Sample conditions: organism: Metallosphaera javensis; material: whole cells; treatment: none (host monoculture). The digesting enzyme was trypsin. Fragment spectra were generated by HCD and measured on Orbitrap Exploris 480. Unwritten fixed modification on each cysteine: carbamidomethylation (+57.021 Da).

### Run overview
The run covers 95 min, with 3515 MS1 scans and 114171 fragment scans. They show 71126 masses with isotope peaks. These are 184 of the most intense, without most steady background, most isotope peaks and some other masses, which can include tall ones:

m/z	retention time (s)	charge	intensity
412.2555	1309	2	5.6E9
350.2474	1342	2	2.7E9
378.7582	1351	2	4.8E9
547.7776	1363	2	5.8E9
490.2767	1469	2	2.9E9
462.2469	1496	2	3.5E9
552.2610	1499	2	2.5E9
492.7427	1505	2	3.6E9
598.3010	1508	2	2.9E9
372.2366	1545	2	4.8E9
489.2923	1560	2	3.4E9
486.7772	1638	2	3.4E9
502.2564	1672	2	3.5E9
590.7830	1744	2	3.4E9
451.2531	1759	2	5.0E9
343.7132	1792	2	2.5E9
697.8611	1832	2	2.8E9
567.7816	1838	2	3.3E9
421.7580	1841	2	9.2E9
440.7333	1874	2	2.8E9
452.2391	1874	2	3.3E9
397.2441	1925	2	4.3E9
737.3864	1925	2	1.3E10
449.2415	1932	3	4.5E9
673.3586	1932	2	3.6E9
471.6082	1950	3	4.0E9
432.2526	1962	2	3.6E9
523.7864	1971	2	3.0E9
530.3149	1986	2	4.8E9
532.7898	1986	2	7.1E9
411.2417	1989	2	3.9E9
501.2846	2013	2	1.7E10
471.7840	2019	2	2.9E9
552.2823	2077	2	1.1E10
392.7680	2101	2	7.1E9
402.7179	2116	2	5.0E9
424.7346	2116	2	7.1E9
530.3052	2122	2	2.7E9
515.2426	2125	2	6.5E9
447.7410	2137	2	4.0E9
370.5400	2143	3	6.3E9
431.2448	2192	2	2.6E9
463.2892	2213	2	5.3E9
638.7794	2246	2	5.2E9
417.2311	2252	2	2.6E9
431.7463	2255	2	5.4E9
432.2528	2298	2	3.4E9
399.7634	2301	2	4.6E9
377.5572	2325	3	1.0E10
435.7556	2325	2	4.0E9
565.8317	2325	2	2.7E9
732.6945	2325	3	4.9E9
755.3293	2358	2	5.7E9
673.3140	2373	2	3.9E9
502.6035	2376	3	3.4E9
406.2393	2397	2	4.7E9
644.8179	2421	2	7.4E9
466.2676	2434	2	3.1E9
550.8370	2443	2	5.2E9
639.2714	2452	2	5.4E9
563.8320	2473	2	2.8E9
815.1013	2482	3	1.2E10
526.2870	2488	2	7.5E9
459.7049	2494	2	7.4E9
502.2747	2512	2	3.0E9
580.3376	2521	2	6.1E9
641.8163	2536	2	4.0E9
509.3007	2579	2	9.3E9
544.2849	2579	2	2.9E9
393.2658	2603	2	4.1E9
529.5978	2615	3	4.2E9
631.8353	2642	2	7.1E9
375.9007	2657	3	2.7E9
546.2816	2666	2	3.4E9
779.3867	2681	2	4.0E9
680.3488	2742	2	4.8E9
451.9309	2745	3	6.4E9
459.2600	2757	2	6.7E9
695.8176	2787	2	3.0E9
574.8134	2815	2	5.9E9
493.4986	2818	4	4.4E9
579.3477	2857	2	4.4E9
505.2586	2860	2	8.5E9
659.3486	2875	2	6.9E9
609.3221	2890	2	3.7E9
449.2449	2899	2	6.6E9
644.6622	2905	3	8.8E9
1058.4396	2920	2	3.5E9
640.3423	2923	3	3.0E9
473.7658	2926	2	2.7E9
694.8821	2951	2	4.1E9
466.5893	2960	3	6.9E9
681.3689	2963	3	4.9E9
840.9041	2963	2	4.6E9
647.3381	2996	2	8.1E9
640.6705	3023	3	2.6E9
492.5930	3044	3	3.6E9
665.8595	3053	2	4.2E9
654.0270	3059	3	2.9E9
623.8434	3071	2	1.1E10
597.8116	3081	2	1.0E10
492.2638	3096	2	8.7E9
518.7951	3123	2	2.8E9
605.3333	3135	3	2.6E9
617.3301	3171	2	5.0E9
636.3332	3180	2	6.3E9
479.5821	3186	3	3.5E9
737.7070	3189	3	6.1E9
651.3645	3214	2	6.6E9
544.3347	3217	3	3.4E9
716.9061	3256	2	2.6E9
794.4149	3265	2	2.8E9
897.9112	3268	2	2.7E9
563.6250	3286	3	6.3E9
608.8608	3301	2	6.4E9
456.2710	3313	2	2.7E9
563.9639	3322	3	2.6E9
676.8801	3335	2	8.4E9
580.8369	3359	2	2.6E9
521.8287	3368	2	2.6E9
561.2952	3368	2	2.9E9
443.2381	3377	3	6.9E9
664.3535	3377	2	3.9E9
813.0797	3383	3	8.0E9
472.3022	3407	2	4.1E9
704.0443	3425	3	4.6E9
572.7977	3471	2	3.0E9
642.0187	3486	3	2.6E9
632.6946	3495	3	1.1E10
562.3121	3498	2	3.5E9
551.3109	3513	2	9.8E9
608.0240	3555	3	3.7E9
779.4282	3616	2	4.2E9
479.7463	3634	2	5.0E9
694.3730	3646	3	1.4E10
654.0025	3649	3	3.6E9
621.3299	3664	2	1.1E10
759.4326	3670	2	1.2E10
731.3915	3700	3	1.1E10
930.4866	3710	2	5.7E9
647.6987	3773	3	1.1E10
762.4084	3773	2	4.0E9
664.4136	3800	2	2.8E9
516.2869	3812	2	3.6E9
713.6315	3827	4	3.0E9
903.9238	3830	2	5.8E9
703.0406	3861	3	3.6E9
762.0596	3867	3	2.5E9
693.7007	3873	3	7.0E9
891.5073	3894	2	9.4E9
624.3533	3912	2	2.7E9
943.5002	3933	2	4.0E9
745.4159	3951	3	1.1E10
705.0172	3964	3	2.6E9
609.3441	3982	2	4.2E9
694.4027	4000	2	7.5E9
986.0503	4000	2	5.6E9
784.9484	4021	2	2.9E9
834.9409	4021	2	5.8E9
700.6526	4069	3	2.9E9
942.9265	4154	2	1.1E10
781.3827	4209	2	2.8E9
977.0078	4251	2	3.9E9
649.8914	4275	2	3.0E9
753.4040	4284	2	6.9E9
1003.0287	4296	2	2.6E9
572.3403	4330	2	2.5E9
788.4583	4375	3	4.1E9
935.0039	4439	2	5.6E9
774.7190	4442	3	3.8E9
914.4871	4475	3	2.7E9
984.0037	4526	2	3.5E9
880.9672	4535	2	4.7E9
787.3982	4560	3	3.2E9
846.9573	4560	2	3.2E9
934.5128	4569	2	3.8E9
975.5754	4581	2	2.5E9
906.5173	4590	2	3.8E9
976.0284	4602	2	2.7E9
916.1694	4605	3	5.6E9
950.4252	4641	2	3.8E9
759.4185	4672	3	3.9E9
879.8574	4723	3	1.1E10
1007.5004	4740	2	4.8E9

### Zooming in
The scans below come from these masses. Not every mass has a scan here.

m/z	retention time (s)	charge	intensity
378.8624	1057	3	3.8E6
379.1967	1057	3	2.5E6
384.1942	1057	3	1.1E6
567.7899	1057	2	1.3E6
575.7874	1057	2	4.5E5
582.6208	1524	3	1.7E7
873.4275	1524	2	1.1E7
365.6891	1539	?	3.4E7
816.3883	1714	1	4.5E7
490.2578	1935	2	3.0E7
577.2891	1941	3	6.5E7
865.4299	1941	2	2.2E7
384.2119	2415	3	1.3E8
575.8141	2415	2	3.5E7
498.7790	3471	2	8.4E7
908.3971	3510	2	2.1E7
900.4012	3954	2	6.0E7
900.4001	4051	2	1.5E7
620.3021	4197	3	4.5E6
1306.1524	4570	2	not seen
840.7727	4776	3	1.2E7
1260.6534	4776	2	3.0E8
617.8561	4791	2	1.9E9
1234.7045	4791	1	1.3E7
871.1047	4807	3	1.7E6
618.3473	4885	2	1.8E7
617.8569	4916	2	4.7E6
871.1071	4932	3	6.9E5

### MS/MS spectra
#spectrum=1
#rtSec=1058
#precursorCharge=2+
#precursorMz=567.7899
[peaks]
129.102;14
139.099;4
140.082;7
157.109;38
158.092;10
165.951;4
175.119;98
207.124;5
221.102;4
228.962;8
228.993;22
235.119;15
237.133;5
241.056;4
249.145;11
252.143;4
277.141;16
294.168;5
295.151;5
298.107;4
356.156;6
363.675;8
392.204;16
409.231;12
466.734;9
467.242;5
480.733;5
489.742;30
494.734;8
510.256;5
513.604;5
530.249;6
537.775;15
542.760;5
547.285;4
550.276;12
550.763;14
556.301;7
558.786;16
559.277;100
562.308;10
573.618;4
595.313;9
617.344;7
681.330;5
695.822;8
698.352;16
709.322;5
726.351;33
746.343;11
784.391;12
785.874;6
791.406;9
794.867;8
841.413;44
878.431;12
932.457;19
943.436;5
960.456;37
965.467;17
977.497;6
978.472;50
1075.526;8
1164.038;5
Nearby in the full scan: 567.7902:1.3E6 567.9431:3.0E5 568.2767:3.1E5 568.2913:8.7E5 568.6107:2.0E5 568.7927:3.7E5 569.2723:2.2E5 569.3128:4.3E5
Peptide candidates: {"RHGPFMPHR": "99%"}
Ion assignments:
mz,ion
559.277,prec-NH3(2+)
175.119,y1
978.472,y8
841.413,y7
157.109,y1-H2O
960.456,b8
726.351,b6
489.742,y8(2+)
698.352,a6
558.786,prec-H2O(2+)
277.141,b2-NH3
392.204,y3-NH3
235.119,internal PH
784.391,y6
409.231,y3
158.092,y1-NH3
595.313,b5
363.675,b6(2+)
294.168,b2
943.436,b8-NH3
207.124,internal PH-CO
480.733,b8(2+)
295.151,y2-NH3
709.322,b6-NH3

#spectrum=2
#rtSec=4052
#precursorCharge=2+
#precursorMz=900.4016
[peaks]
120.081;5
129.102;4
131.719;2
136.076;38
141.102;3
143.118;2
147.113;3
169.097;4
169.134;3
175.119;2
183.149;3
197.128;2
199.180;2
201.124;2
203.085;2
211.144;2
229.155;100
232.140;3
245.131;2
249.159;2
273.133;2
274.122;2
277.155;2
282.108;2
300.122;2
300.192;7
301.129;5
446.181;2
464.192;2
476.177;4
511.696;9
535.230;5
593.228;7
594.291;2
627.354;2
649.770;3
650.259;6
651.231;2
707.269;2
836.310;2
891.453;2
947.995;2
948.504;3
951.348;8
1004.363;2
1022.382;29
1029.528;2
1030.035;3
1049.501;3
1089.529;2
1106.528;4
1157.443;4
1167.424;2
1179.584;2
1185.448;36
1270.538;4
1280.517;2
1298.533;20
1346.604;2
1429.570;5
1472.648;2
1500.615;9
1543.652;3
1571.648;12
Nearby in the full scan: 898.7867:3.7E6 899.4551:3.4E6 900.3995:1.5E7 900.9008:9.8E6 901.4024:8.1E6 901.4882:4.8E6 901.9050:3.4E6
Peptide candidates: {"HYYADGEDAYLMAAPL": "99%"}
Ion assignments:
mz,ion
229.155,y2
136.076,imm. Y
1185.448,b10
1022.382,b9
1298.533,b11
1571.648,b14
1500.615,b13
511.696,b9(2+)
951.348,b8
593.228,b10(2+)
300.192,y3
650.259,b5
301.129,b2
535.230,b4
1429.570,b12
476.177,b8(2+)
169.097,internal AP
1270.538,a11
1543.652,a14
649.770,b11(2+)
141.102,internal AP-CO
249.159,internal YL-CO
464.192,b3
245.131,internal LM
273.133,a2
446.181,b3-H2O
1280.517,b11-H2O
203.085,internal MA
211.144,y2-H2O
277.155,internal YL
274.122,internal MAA

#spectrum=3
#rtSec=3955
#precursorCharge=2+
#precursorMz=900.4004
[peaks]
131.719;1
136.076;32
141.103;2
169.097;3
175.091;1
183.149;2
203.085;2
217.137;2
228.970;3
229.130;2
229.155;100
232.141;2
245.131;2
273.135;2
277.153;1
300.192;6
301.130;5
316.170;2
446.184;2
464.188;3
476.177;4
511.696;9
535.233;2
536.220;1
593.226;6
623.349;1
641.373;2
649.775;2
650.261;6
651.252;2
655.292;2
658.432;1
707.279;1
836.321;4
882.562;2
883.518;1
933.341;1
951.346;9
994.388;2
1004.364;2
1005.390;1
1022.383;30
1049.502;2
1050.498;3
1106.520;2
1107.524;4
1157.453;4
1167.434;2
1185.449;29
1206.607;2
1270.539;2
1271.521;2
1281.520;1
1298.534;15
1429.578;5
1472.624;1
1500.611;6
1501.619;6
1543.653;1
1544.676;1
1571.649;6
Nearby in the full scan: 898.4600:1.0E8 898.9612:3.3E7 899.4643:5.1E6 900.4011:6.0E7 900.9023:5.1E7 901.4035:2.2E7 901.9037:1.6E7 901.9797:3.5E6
Same precursor as scan 2, but 2 min earlier. The peaks in common include scan 2's b10(2+), b11, b11(2+), b12, b13, b14, y2 and y3.
Peptide candidates: {"HYYADGEDAYLMAAPL": "99%"}
Ion assignments:
mz,ion
229.155,y2
136.076,imm. Y
1022.383,b9
1185.449,b10
1298.534,b11
951.346,b8
511.696,b9(2+)
593.226,b10(2+)
650.261,b5
1571.649,b14
1501.619,b13 13C
300.192,y3
1500.611,b13
301.130,b2
1429.578,b12
1157.453,a10
836.321,b7
476.177,b8(2+)
169.097,internal AP
464.188,b3
535.233,b4
273.135,a2
141.103,internal AP-CO
446.184,b3-H2O
994.388,a9
649.775,b11(2+)
203.085,internal MA
245.131,internal LM
1270.539,a11
1167.434,b10-H2O
316.170,internal LMA
217.137,internal LM-CO
1543.653,a14
1472.624,a13
175.091,internal MA-CO
933.341,b8-H2O
707.279,b6
277.153,internal YL

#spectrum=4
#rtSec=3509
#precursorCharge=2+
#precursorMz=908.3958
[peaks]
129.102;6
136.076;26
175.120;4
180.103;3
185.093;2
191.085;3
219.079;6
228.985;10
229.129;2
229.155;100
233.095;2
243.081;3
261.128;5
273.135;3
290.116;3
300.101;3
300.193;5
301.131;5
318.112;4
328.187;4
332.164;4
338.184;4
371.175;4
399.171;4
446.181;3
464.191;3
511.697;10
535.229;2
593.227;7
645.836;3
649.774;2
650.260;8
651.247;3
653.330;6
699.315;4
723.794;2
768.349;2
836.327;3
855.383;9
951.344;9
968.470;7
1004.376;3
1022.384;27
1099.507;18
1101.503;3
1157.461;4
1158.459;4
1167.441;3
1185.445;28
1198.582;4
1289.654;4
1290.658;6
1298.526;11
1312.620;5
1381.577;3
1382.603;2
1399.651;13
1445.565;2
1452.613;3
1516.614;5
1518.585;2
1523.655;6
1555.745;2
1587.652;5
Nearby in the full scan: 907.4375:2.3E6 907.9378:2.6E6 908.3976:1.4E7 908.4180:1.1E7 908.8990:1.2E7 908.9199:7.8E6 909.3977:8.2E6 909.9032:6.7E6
Against scan 2, this peptide measures about 15.99 Da heavier. Recurring here: that scan's b9, b9(2+), b10, b10(2+), b11, b11(2+), y2 and y3. Moved by the same mass: scan 2's b12 to 1445.565, b13 to 1516.614, b14 to 1587.652.
Peptide candidates: {"HYYADGEDAYLM[+15.9949]AAPL": "99%"}
Ion assignments:
mz,ion
229.155,y2
1185.445,b10
1022.384,b9
136.076,imm. Y
1298.526,b11
511.697,b9(2+)
951.344,b8
650.260,b5
593.227,b10(2+)
219.079,internal M[+15.9949]A
261.128,internal LM[+15.9949]
1516.614,b13
301.131,b2
300.193,y3
1587.652,b14
332.164,internal LM[+15.9949]A
273.135,a2
290.116,internal M[+15.9949]AA
1381.577,b12-CH4SO
1452.613,b13-CH4SO
191.085,internal M[+15.9949]A-CO
446.181,b3-H2O
1004.376,b9-H2O
1167.441,b10-H2O
836.327,b7
464.191,b3
649.774,b11(2+)
535.229,b4
1445.565,b12

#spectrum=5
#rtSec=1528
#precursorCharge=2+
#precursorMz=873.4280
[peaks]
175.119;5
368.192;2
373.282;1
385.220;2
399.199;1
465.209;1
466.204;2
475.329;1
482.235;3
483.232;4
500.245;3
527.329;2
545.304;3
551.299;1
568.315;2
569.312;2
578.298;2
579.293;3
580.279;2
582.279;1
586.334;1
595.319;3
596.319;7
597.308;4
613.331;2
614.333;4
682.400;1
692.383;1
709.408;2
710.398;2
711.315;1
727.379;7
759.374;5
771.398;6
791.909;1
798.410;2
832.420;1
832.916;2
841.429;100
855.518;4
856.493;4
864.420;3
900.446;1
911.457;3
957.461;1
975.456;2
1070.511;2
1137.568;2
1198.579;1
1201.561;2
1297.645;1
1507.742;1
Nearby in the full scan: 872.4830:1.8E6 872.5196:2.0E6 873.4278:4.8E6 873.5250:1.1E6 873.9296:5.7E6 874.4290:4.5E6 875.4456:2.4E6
Peptide candidates: {"LDRVQSM[+15.9949]EPEIQER": "90%"}
Ion assignments:
mz,ion
841.429,prec-CH4SO(2+)
727.379,y12-CH4SO(2+)
771.398,y6
175.119,y1
759.374,y12(2+)
864.420,prec-H2O(2+)
595.319,b5-NH3
545.304,y4
911.457,b8-CH4SO
975.456,b8
1201.561,b10
385.220,b3
1070.511,y9-CH4SO
368.192,b3-NH3
1297.645,y11-CH4SO
1198.579,y10-CH4SO
1507.742,b13-CH4SO
900.446,y7

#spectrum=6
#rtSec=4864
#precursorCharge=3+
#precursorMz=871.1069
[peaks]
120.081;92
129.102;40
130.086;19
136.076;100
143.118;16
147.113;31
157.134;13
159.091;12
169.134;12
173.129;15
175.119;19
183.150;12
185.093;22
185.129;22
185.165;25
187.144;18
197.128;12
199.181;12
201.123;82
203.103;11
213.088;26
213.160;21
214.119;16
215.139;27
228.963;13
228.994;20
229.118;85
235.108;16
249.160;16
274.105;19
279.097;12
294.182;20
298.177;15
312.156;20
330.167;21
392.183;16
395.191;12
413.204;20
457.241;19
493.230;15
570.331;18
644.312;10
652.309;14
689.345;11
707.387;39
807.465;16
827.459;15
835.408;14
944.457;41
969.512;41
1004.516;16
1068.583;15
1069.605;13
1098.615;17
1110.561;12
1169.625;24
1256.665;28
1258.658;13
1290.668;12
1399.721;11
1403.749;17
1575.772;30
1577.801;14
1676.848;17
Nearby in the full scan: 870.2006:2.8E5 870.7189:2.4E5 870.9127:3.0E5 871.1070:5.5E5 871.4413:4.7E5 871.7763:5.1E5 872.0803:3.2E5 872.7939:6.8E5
Peptide candidates: {"VETTLYDLTGDFSTVYVHLYFK": "99%"}
Ion assignments:
mz,ion
136.076,imm. Y
120.081,imm. F
229.118,b2
201.123,a2
944.457,y16-NH3(2+)
969.512,y7
129.102,y1-H2O
707.387,y5
147.113,y1
1575.772,y13
1256.665,y10
215.139,internal TL
1169.625,y9
185.093,internal TT-H2O
330.167,b3
413.204,b4-H2O
294.182,y2
312.156,b3-H2O
457.241,y3
130.086,y1-NH3
274.105,internal TGD
570.331,y4
187.144,internal TL-CO
1403.749,y11
1676.848,y14
235.108,internal FS
392.183,internal LYD
1068.583,y8
493.230,internal TLYD
279.097,internal YD
197.128,internal TL-H2O
689.345,b6-H2O
203.103,internal TT

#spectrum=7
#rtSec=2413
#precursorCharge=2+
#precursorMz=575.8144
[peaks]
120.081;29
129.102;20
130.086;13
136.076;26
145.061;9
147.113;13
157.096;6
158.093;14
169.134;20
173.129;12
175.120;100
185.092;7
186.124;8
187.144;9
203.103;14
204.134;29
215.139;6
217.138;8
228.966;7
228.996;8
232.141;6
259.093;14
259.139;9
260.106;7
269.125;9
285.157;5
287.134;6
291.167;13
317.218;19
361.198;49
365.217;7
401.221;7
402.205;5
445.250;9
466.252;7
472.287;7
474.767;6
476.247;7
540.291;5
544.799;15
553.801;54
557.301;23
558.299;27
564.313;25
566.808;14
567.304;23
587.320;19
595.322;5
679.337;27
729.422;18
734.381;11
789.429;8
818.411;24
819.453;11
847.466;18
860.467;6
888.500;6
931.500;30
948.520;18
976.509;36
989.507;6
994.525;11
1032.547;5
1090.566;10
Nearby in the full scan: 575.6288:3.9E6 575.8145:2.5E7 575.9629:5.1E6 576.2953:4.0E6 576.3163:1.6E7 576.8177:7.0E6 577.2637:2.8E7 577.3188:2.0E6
Peptide candidates: {"TTIRDFLER": "99%"}
Ion assignments:
mz,ion
175.120,y1
976.509,b8
931.500,y7-NH3
120.081,imm. F
679.337,y5
564.313,y4
818.411,y6-NH3
567.304,prec-NH3(2+)
587.320,b5
847.466,b7
948.520,y7
566.808,prec-H2O(2+)
158.093,y1-NH3
203.103,b2
734.381,b6
187.144,internal TI-CO
466.252,y7-NH3(2+)
185.092,b2-H2O
472.287,b4
215.139,internal TI
287.134,y2-NH3
474.767,y7(2+)
1032.547,y8-NH3
285.157,b5-H2O(2+)

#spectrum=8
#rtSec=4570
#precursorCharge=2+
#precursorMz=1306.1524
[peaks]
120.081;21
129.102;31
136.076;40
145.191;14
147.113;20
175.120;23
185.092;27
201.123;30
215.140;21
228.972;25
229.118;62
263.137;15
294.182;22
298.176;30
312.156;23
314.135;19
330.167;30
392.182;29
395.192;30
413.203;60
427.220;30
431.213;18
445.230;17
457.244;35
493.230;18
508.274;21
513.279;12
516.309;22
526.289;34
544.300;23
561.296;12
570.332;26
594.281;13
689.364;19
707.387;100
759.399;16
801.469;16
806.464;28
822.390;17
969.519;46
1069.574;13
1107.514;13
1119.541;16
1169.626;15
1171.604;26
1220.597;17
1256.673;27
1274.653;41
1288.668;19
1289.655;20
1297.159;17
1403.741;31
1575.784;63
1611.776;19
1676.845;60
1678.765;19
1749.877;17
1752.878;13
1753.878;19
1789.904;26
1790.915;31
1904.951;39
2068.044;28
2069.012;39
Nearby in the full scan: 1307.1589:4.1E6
Same neutral mass as scan 6, in a different charge state, but 5 min earlier. The peaks in common include scan 6's y4, y5, y7, y9, y10, y11, y13 and y14.
Peptide candidates: {"VETTLYDLTGDFSTVYVHLYFK": "99%"}
Ion assignments:
mz,ion
707.387,y5
1575.784,y13
229.118,b2
1676.845,y14
413.203,b4-H2O
969.519,y7
136.076,imm. Y
1904.951,b17
457.244,y3
526.289,b5-H2O
1790.915,y15 13C
129.102,y1-H2O
1403.741,y11
330.167,b3
201.123,a2
392.182,internal LYD
806.464,y6
2068.044,y17
1256.673,y10
570.332,y4
1789.904,y15
312.156,b3-H2O
544.300,b5
294.182,y2
215.140,internal TL
120.081,imm. F
147.113,y1
431.213,b4
493.230,internal TLYD
1297.159,prec-H2O(2+)
445.230,internal ETTL
822.390,b7
1169.626,y9
513.279,internal YVHL

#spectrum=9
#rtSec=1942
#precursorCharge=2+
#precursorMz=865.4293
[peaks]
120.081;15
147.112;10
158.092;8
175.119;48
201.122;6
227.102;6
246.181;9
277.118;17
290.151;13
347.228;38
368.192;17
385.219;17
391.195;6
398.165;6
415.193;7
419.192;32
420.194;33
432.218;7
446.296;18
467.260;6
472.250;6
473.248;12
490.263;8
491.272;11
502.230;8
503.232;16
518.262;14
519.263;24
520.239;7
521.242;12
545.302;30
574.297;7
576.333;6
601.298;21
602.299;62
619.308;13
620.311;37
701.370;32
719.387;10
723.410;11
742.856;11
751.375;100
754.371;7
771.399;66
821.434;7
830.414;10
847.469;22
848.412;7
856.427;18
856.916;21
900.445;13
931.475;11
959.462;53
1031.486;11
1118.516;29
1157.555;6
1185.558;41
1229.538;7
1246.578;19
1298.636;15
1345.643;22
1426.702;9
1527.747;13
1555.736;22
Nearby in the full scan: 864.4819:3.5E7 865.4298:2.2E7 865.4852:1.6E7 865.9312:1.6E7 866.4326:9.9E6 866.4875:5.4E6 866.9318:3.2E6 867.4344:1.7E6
Relative to scan 5, the neutral mass is about 16.00 Da lighter. Shared peaks include scan 5's b3, y1, y4, y6 and y7. Shifted by that mass, divided by the ion's charge: scan 5's b8 to 959.462, b10 to 1185.558, y12(2+) to 751.375.
Peptide candidates: {"LDRVQSMEPEIQER": "99%"}
Ion assignments:
mz,ion
751.375,y12(2+)
771.399,y6
959.462,b8
175.119,y1
1185.558,b10
545.302,y4
1118.516,y9
1345.643,y11
1555.736,b13
856.916,prec-NH3(2+)
1246.578,y10
856.427,prec-H2O(2+)
385.219,b3
368.192,b3-NH3
1298.636,b11
900.445,y7
1527.747,a13
1031.486,y8
742.856,y12-NH3(2+)
830.414,b7
1426.702,b12
158.092,y1-NH3
1229.538,y10-NH3
432.218,y3
754.371,y6-NH3
415.193,y3-NH3
1157.555,a10
201.122,a2
227.102,internal EP
467.260,b4-NH3

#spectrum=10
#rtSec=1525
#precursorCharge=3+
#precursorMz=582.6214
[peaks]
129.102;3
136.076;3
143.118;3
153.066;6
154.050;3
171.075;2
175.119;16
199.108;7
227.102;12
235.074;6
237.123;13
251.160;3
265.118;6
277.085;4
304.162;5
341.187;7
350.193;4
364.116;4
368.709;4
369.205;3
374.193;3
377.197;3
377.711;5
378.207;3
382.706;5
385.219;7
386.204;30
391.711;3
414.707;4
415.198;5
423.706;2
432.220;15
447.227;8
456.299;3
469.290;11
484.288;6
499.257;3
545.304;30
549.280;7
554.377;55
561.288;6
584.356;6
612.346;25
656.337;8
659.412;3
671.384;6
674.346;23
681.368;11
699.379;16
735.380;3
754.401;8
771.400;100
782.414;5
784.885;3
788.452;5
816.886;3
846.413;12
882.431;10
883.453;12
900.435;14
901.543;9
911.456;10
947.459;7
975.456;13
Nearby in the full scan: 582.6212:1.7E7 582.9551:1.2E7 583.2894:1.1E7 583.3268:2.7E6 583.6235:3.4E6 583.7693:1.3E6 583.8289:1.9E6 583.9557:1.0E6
The same neutral mass as scan 5, in a different charge state and at about the same time. The peaks in common include scan 5's b3, b8, y1, y4, y6 and y7.
Peptide candidates: {"LDRVQSM[+15.9949]EPEIQER": "99%"}
Ion assignments:
mz,ion
771.400,y6
545.304,y4
386.204,y6(2+)
612.346,b5
674.346,y5
699.379,b6
175.119,y1
432.220,y3
900.435,y7
975.456,b8
227.102,internal EP
846.413,b7
681.368,b6-H2O
911.456,b8-CH4SO
882.431,y7-H2O
656.337,y5-H2O
385.219,b3
199.108,internal EP-CO
341.187,b6-H2O(2+)
947.459,a8
561.288,prec-CH4SO(3+)
235.074,internal SM[+15.9949]
484.288,b4
671.384,a6
415.198,y3-NH3
304.162,y2
782.414,b7-CH4SO
350.193,b6(2+)
414.707,b7-H2O(2+)
364.116,internal SM[+15.9949]E
277.085,internal M[+15.9949]E
377.197,y6-H2O(2+)
784.885,y13-CH4SO(2+)
816.886,y13(2+)
423.706,b7(2+)

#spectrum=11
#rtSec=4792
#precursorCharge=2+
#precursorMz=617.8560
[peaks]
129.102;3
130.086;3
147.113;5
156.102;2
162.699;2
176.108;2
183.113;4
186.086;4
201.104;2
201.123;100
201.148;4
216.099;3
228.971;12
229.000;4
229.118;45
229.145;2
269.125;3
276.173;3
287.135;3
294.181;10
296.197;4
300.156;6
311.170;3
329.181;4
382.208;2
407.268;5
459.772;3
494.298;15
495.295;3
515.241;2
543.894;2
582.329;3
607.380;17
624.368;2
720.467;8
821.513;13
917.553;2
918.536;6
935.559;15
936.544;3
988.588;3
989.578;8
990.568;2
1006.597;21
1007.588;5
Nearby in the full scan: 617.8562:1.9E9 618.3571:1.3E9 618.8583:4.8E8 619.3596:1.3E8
Peptide candidates: {"DLANTILSLFK": "99%"}
Ion assignments:
mz,ion
201.123,a2
229.118,b2
1006.597,y9
607.380,y5
494.298,y4
935.559,y8
821.513,y7
294.181,y2
720.467,y6
989.578,y9-NH3
918.536,y8-NH3
300.156,b3
147.113,y1
407.268,y3
186.086,internal AN
329.181,internal NTI
216.099,internal NT
988.588,y9-H2O
269.125,internal ANT-H2O
129.102,y1-H2O
130.086,y1-NH3
276.173,y2-H2O
287.135,internal ANT
459.772,y8-NH3(2+)
311.170,internal NTI-H2O
917.553,y8-H2O
515.241,b5

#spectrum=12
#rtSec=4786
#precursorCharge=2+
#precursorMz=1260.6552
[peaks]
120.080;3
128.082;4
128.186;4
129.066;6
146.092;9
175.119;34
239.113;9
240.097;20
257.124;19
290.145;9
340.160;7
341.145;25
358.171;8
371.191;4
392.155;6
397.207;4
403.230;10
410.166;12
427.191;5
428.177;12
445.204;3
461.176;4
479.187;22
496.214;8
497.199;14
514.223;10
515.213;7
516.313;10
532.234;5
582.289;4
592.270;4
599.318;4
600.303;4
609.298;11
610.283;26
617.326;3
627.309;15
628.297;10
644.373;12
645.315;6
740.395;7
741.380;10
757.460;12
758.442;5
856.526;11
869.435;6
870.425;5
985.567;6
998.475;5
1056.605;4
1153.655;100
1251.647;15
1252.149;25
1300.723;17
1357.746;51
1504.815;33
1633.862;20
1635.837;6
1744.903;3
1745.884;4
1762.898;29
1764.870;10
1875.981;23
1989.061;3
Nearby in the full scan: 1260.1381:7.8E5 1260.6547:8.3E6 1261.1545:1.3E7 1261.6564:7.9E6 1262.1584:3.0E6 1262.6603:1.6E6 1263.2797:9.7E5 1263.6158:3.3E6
Peptide candidates: unassigned

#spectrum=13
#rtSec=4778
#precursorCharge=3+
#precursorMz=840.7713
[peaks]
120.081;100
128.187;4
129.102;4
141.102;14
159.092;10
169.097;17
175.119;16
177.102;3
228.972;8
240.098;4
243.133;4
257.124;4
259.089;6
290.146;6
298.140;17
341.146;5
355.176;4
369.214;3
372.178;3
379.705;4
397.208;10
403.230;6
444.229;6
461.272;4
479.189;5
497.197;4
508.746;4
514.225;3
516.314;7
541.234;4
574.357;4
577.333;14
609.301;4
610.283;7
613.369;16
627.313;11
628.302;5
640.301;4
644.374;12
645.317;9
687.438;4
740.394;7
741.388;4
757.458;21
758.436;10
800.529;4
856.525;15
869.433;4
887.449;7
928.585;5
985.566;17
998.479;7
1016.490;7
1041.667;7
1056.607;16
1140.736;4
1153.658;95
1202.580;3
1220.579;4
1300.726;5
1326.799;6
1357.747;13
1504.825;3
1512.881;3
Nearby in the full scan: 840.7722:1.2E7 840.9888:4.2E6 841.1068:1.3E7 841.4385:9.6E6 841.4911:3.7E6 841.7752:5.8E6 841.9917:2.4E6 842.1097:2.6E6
Peptide candidates: none found

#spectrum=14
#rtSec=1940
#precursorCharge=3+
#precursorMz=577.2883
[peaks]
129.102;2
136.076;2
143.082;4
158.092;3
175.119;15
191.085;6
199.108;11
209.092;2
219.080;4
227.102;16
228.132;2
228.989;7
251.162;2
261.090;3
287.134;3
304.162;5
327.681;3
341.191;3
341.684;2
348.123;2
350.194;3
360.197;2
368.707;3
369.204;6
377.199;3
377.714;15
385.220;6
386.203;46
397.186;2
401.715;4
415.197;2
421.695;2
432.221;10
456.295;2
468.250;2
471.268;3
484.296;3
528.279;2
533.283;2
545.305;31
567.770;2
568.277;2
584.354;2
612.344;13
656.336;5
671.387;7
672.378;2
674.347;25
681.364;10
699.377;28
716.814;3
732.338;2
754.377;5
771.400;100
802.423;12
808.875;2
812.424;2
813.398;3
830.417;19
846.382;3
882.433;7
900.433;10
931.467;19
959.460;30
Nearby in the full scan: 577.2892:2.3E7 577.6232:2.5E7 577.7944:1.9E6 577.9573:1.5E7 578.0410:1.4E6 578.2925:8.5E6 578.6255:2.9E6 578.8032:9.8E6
Same neutral mass as scan 9, at another charge and at about the same time. Shared peaks include that scan's b3, b7, b8, y1, y3, y4 and y6.
Peptide candidates: {"LDRVQSMEPEIQER": "99%"}
Ion assignments:
mz,ion
771.400,y6
386.203,y6(2+)
545.305,y4
959.460,b8
699.377,b6
674.347,y5
931.467,a8
830.417,b7
227.102,internal EP
175.119,y1
612.344,b5
802.423,a7
199.108,internal EP-CO
432.221,y3
681.364,b6-H2O
882.433,y7-H2O
671.387,a6
191.085,internal SM-CO
385.220,b3
656.336,y5-H2O
754.377,y6-NH3
304.162,y2
219.080,internal SM
350.194,b6(2+)
261.090,internal ME
158.092,y1-NH3
377.199,y6-H2O(2+)
813.398,b7-NH3
471.268,internal RVQS
341.191,b6-H2O(2+)
287.134,y2-NH3
209.092,internal EP-H2O
415.197,y3-NH3
584.354,a5
348.123,internal SME
228.132,internal VQ
528.279,y4-NH3

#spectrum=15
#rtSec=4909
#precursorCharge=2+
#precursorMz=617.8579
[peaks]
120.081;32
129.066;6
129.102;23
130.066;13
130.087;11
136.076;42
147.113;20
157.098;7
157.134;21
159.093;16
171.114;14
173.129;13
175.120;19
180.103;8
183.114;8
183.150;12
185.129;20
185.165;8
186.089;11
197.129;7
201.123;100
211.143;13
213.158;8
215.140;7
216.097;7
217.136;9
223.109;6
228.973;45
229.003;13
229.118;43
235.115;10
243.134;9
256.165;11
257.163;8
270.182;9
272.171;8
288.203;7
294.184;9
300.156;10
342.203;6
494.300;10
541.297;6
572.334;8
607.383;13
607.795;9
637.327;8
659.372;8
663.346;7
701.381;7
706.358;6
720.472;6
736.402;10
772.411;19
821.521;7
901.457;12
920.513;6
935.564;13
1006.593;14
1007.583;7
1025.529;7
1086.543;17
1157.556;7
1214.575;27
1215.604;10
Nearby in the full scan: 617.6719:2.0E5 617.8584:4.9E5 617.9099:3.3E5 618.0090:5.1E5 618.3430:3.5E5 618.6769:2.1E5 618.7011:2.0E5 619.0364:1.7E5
The same precursor as scan 11, but 2 min later. Shared peaks include scan 11's y1, y2, y4, y5, y6, y7, y8 and y9.
Peptide candidates: {"DLANTILSLFK": "99%"}
Ion assignments:
mz,ion
201.123,a2
229.118,b2
120.081,imm. F
129.102,y1-H2O
147.113,y1
1006.593,y9
607.383,y5
935.564,y8
130.087,y1-NH3
494.300,y4
300.156,b3
294.184,y2
821.521,y7
720.472,y6
Another precursor seems to contribute: VGVLGVIGAGQEAEFHIR, 3+, precursor 618.01. Ions: b2 157.098, y1 175.120, b3 256.165, y2 288.203, y4 572.334, y5 701.381, y6 772.411, y7 901.457, y9 1086.543

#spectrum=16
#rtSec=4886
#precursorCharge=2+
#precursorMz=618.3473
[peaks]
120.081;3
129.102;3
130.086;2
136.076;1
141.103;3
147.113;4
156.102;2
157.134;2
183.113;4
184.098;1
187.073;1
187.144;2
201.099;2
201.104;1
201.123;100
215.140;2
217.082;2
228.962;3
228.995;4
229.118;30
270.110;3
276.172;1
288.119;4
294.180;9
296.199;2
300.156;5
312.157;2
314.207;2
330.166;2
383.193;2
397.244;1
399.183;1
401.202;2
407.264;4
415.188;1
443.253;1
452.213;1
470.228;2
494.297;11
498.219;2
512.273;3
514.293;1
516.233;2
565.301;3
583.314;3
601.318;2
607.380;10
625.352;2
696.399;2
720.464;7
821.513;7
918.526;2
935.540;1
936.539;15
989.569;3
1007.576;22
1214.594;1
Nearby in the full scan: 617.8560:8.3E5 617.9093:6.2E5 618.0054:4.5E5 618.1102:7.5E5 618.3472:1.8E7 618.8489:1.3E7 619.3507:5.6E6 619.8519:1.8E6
Against scan 15, the neutral mass is about 0.98 Da heavier. Shared peaks include scan 15's b2, b3, y1, y2, y4, y5, y6 and y7. Moved by the same mass: scan 15's y8 to 936.539, y9 to 1007.576.
Peptide candidates: {"DLAN[+0.9840]TILSLFK": "99%"}
Ion assignments:
mz,ion
201.123,a2
229.118,b2
1007.576,y9
936.539,y8
494.297,y4
607.380,y5
294.180,y2
821.513,y7
720.464,y6
300.156,b3
147.113,y1
288.119,internal AN[+0.9840]T
407.264,y3
270.110,internal AN[+0.9840]T-H2O
120.081,imm. F
129.102,y1-H2O
989.569,y9-H2O
217.082,internal N[+0.9840]T
498.219,b5-H2O
312.157,internal N[+0.9840]TI-H2O
401.202,internal LAN[+0.9840]T
516.233,b5
296.199,internal ILS-H2O
187.144,internal TI-CO
314.207,internal ILS
330.166,internal N[+0.9840]TI
918.526,y8-H2O
215.140,internal TI
130.086,y1-NH3
415.188,b4
443.253,internal N[+0.9840]TIL
276.172,y2-H2O
187.073,internal AN[+0.9840]

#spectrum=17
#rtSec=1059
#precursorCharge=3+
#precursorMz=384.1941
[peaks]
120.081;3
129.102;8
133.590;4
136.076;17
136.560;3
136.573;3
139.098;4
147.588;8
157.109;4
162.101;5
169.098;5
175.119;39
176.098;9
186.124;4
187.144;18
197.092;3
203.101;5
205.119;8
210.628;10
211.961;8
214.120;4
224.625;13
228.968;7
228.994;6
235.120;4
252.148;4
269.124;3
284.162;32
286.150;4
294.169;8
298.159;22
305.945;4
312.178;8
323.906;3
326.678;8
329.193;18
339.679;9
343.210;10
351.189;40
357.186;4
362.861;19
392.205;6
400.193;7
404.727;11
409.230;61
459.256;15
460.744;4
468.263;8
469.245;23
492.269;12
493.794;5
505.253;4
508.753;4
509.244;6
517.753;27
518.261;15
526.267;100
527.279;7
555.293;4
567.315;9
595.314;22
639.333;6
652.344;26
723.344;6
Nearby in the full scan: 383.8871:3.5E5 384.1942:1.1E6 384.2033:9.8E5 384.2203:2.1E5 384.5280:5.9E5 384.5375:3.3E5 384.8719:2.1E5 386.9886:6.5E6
Against scan 1, the neutral mass is about 16.00 Da heavier. The peaks in common include that scan's b2, b5, y1 and y3.
Peptide candidates: {"RHGPFM[+15.9949]PHR": "99%"}
Ion assignments:
mz,ion
409.230,y3
351.189,b3
175.119,y1
298.159,b5(2+)
595.314,b5
362.861,prec-CH4SO(3+)
224.625,b4(2+)
492.269,y4-CH4SO
567.315,a5
176.098,b3(2+)
205.119,y3(2+)
312.178,y2
147.588,b2(2+)
294.169,b2
392.205,y3-NH3
639.333,y5-CH4SO
157.109,y1-H2O
120.081,imm. F

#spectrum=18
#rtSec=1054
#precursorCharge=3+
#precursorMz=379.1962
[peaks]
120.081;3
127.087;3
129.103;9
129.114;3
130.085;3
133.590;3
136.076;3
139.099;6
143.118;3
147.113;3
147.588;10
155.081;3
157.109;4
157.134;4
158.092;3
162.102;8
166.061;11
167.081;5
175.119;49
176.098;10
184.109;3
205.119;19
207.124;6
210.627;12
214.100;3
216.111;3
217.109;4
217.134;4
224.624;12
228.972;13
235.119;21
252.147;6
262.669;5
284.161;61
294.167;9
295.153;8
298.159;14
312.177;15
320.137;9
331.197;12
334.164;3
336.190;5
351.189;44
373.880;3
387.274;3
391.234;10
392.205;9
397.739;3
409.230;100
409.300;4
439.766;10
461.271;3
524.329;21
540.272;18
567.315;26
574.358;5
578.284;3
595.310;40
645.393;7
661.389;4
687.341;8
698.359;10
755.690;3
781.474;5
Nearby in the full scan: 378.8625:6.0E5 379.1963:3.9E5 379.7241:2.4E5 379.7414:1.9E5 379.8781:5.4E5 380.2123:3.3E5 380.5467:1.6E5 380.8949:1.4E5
Peptide candidates: {"RHGPFMPHR with an M+1 precursor": "99%"}
Ion assignments:
mz,ion
409.230,y3
175.119,y1
351.189,b3
595.310,b5
567.315,a5
235.119,internal PH
205.119,y3(2+)
540.272,y4
312.177,y2
298.159,b5(2+)
224.624,b4(2+)
147.588,b2(2+)
176.098,b3(2+)
294.167,b2
392.205,y3-NH3
687.341,y5
295.153,y2-NH3
207.124,internal PH-CO
157.109,y1-H2O
578.284,b5-NH3
334.164,b3-NH3
127.087,internal GP-CO
155.081,internal GP
120.081,imm. F
216.111,b4-NH3(2+)
158.092,y1-NH3
129.114,a1

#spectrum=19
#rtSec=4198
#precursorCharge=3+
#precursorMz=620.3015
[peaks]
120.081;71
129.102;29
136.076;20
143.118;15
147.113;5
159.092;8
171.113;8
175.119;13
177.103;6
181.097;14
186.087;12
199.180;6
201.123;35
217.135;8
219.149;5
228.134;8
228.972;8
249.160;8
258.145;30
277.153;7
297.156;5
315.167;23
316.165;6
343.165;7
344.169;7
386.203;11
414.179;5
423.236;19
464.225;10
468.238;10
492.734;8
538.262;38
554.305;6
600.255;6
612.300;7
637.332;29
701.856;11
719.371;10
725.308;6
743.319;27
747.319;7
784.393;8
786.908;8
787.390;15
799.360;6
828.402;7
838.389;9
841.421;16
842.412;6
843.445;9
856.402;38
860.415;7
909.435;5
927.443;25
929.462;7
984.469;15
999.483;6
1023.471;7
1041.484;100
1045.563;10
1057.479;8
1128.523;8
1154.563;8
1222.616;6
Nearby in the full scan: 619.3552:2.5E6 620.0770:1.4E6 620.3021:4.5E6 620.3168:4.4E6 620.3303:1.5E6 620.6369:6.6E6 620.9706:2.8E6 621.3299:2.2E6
Peptide candidates: {"WFHEFLASGFVDTFR": "99%"}
Ion assignments:
mz,ion
120.081,imm. F
538.262,y4
637.332,y5
423.236,y3
841.421,y7
175.119,y1
159.092,imm. W
784.393,y6
1057.479,b9-H2O
828.402,y14-NH3(2+)
860.415,b6
747.319,b5
600.255,b4
842.412,b6-H2O
999.483,y9
414.179,internal FHE

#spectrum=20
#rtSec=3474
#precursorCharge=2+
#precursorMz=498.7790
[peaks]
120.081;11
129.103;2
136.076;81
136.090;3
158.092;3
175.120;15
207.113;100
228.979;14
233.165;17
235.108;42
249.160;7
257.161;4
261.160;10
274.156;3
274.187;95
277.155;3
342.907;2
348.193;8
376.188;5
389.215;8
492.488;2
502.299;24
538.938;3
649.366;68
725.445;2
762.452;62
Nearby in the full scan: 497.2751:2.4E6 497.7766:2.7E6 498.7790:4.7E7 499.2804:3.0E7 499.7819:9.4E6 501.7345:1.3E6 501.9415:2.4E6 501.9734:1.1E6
Peptide candidates: none found

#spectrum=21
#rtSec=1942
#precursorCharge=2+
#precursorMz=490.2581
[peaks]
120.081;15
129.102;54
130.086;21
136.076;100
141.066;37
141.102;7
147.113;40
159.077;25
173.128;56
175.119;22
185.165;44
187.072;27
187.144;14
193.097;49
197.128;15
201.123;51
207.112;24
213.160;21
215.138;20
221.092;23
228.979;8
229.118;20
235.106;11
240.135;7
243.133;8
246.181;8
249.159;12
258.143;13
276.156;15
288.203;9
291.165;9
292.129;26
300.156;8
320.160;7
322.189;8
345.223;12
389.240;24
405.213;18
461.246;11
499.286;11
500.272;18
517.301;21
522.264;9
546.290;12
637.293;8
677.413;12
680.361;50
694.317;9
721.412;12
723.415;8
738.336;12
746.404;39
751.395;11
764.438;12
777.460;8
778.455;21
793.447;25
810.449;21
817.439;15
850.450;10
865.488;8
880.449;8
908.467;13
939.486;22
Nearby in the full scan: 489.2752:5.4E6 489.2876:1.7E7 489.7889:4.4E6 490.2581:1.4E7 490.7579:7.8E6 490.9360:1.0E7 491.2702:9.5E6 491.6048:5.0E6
Peptide candidates: {"ADLYQIEK": "99%"}
Ion assignments:
mz,ion
136.076,imm. Y
129.102,y1-H2O
680.361,y5
147.113,y1
187.072,b2
159.077,a2
793.447,y6
389.240,y3
517.301,y4
130.086,y1-NH3
500.272,y4-NH3
405.213,internal LYQ
276.156,y2
258.143,y2-H2O
908.467,y7
499.286,y4-H2O
300.156,b3
Another precursor seems to contribute: GYVIVESSGPHVVK, 3+, precursor 490.94. Ions: b2 221.092, y2 246.181, b3 320.160, y7 723.415, y8 810.449, y9 939.486

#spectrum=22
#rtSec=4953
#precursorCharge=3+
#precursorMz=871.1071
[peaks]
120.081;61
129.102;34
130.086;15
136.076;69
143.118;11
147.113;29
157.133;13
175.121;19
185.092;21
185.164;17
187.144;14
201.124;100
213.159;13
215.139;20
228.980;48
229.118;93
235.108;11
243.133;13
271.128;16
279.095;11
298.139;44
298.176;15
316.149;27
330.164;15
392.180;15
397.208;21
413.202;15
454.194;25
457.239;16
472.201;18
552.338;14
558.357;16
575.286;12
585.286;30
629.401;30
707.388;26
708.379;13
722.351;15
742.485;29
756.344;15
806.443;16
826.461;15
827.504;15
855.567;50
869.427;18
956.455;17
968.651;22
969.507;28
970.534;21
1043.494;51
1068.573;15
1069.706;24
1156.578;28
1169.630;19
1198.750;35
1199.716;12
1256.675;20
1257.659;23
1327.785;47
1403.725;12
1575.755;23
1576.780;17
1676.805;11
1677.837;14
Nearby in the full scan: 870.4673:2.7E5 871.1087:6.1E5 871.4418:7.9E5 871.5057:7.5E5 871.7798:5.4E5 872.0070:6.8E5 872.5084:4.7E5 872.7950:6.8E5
Same precursor as scan 6. Recurring here: that scan's y3, y5, y7, y8, y9, y10, y11 and y13.
Peptide candidates: {"VETTLYDLTGDFSTVYVHLYFK": "99%"}
Ion assignments:
mz,ion
201.124,a2
229.118,b2
136.076,imm. Y
120.081,imm. F
129.102,y1-H2O
147.113,y1
969.507,y7
707.388,y5
1575.755,y13
1256.675,y10
1169.630,y9
457.239,y3
806.443,y6
130.086,y1-NH3
392.180,internal LYD
413.202,b4-H2O
330.164,b3
1068.573,y8
1403.725,y11
1676.805,y14

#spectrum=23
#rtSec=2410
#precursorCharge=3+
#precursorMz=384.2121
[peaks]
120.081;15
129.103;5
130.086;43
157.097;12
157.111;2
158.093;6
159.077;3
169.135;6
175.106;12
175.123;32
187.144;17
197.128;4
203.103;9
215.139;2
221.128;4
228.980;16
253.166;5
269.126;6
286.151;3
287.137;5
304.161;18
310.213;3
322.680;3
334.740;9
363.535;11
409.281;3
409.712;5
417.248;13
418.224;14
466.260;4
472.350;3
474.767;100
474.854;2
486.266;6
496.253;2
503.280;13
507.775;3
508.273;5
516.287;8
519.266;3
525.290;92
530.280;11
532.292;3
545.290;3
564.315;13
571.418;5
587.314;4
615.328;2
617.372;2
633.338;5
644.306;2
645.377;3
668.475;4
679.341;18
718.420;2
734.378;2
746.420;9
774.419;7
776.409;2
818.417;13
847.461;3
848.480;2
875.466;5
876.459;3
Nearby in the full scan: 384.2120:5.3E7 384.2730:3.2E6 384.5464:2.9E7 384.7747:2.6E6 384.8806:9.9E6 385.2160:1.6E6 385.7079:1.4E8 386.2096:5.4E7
The same neutral mass as scan 7, in a different charge state and at about the same time. The peaks in common include that scan's b2, b5, b6, b7, y4, y5 and y7(2+).
Peptide candidates: {"TTIRDFLER": "99%"}
Ion assignments:
mz,ion
474.767,y7(2+)
525.290,y8(2+)
304.161,y2
679.341,y5
187.144,internal TI-CO
120.081,imm. F
418.224,y6(2+)
564.315,y4
818.417,y6-NH3
417.248,y3
175.106,a2
203.103,b2
516.287,y8-H2O(2+)
486.266,internal TIRD
158.093,y1-NH3
287.137,y2-NH3
409.712,y6-NH3(2+)
197.128,internal TI-H2O
587.314,b5
847.461,b7
286.151,y2-H2O
734.378,b6
215.139,internal TI

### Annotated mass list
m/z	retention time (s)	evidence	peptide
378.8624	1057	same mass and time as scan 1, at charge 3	RHGPFMPHR
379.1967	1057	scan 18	RHGPFMPHR with an M+1 precursor
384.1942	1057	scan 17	RHGPFM[+15.9949]PHR
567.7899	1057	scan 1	RHGPFMPHR
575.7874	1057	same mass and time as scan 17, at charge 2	RHGPFM[+15.9949]PHR
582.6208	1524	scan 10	LDRVQSM[+15.9949]EPEIQER
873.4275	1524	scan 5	LDRVQSM[+15.9949]EPEIQER
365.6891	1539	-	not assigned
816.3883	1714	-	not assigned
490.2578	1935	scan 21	ADLYQIEK
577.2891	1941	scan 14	LDRVQSMEPEIQER
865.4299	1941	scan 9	LDRVQSMEPEIQER
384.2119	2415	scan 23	TTIRDFLER
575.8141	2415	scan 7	TTIRDFLER
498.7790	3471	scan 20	not assigned
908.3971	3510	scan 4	HYYADGEDAYLM[+15.9949]AAPL
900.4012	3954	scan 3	HYYADGEDAYLMAAPL
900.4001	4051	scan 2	HYYADGEDAYLMAAPL
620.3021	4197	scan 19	WFHEFLASGFVDTFR
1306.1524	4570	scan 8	VETTLYDLTGDFSTVYVHLYFK
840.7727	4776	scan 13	not assigned
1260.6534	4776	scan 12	not assigned
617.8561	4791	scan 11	DLANTILSLFK
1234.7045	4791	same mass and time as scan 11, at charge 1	DLANTILSLFK
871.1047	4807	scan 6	VETTLYDLTGDFSTVYVHLYFK
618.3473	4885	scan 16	DLAN[+0.9840]TILSLFK
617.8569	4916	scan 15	DLANTILSLFK
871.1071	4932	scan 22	VETTLYDLTGDFSTVYVHLYFK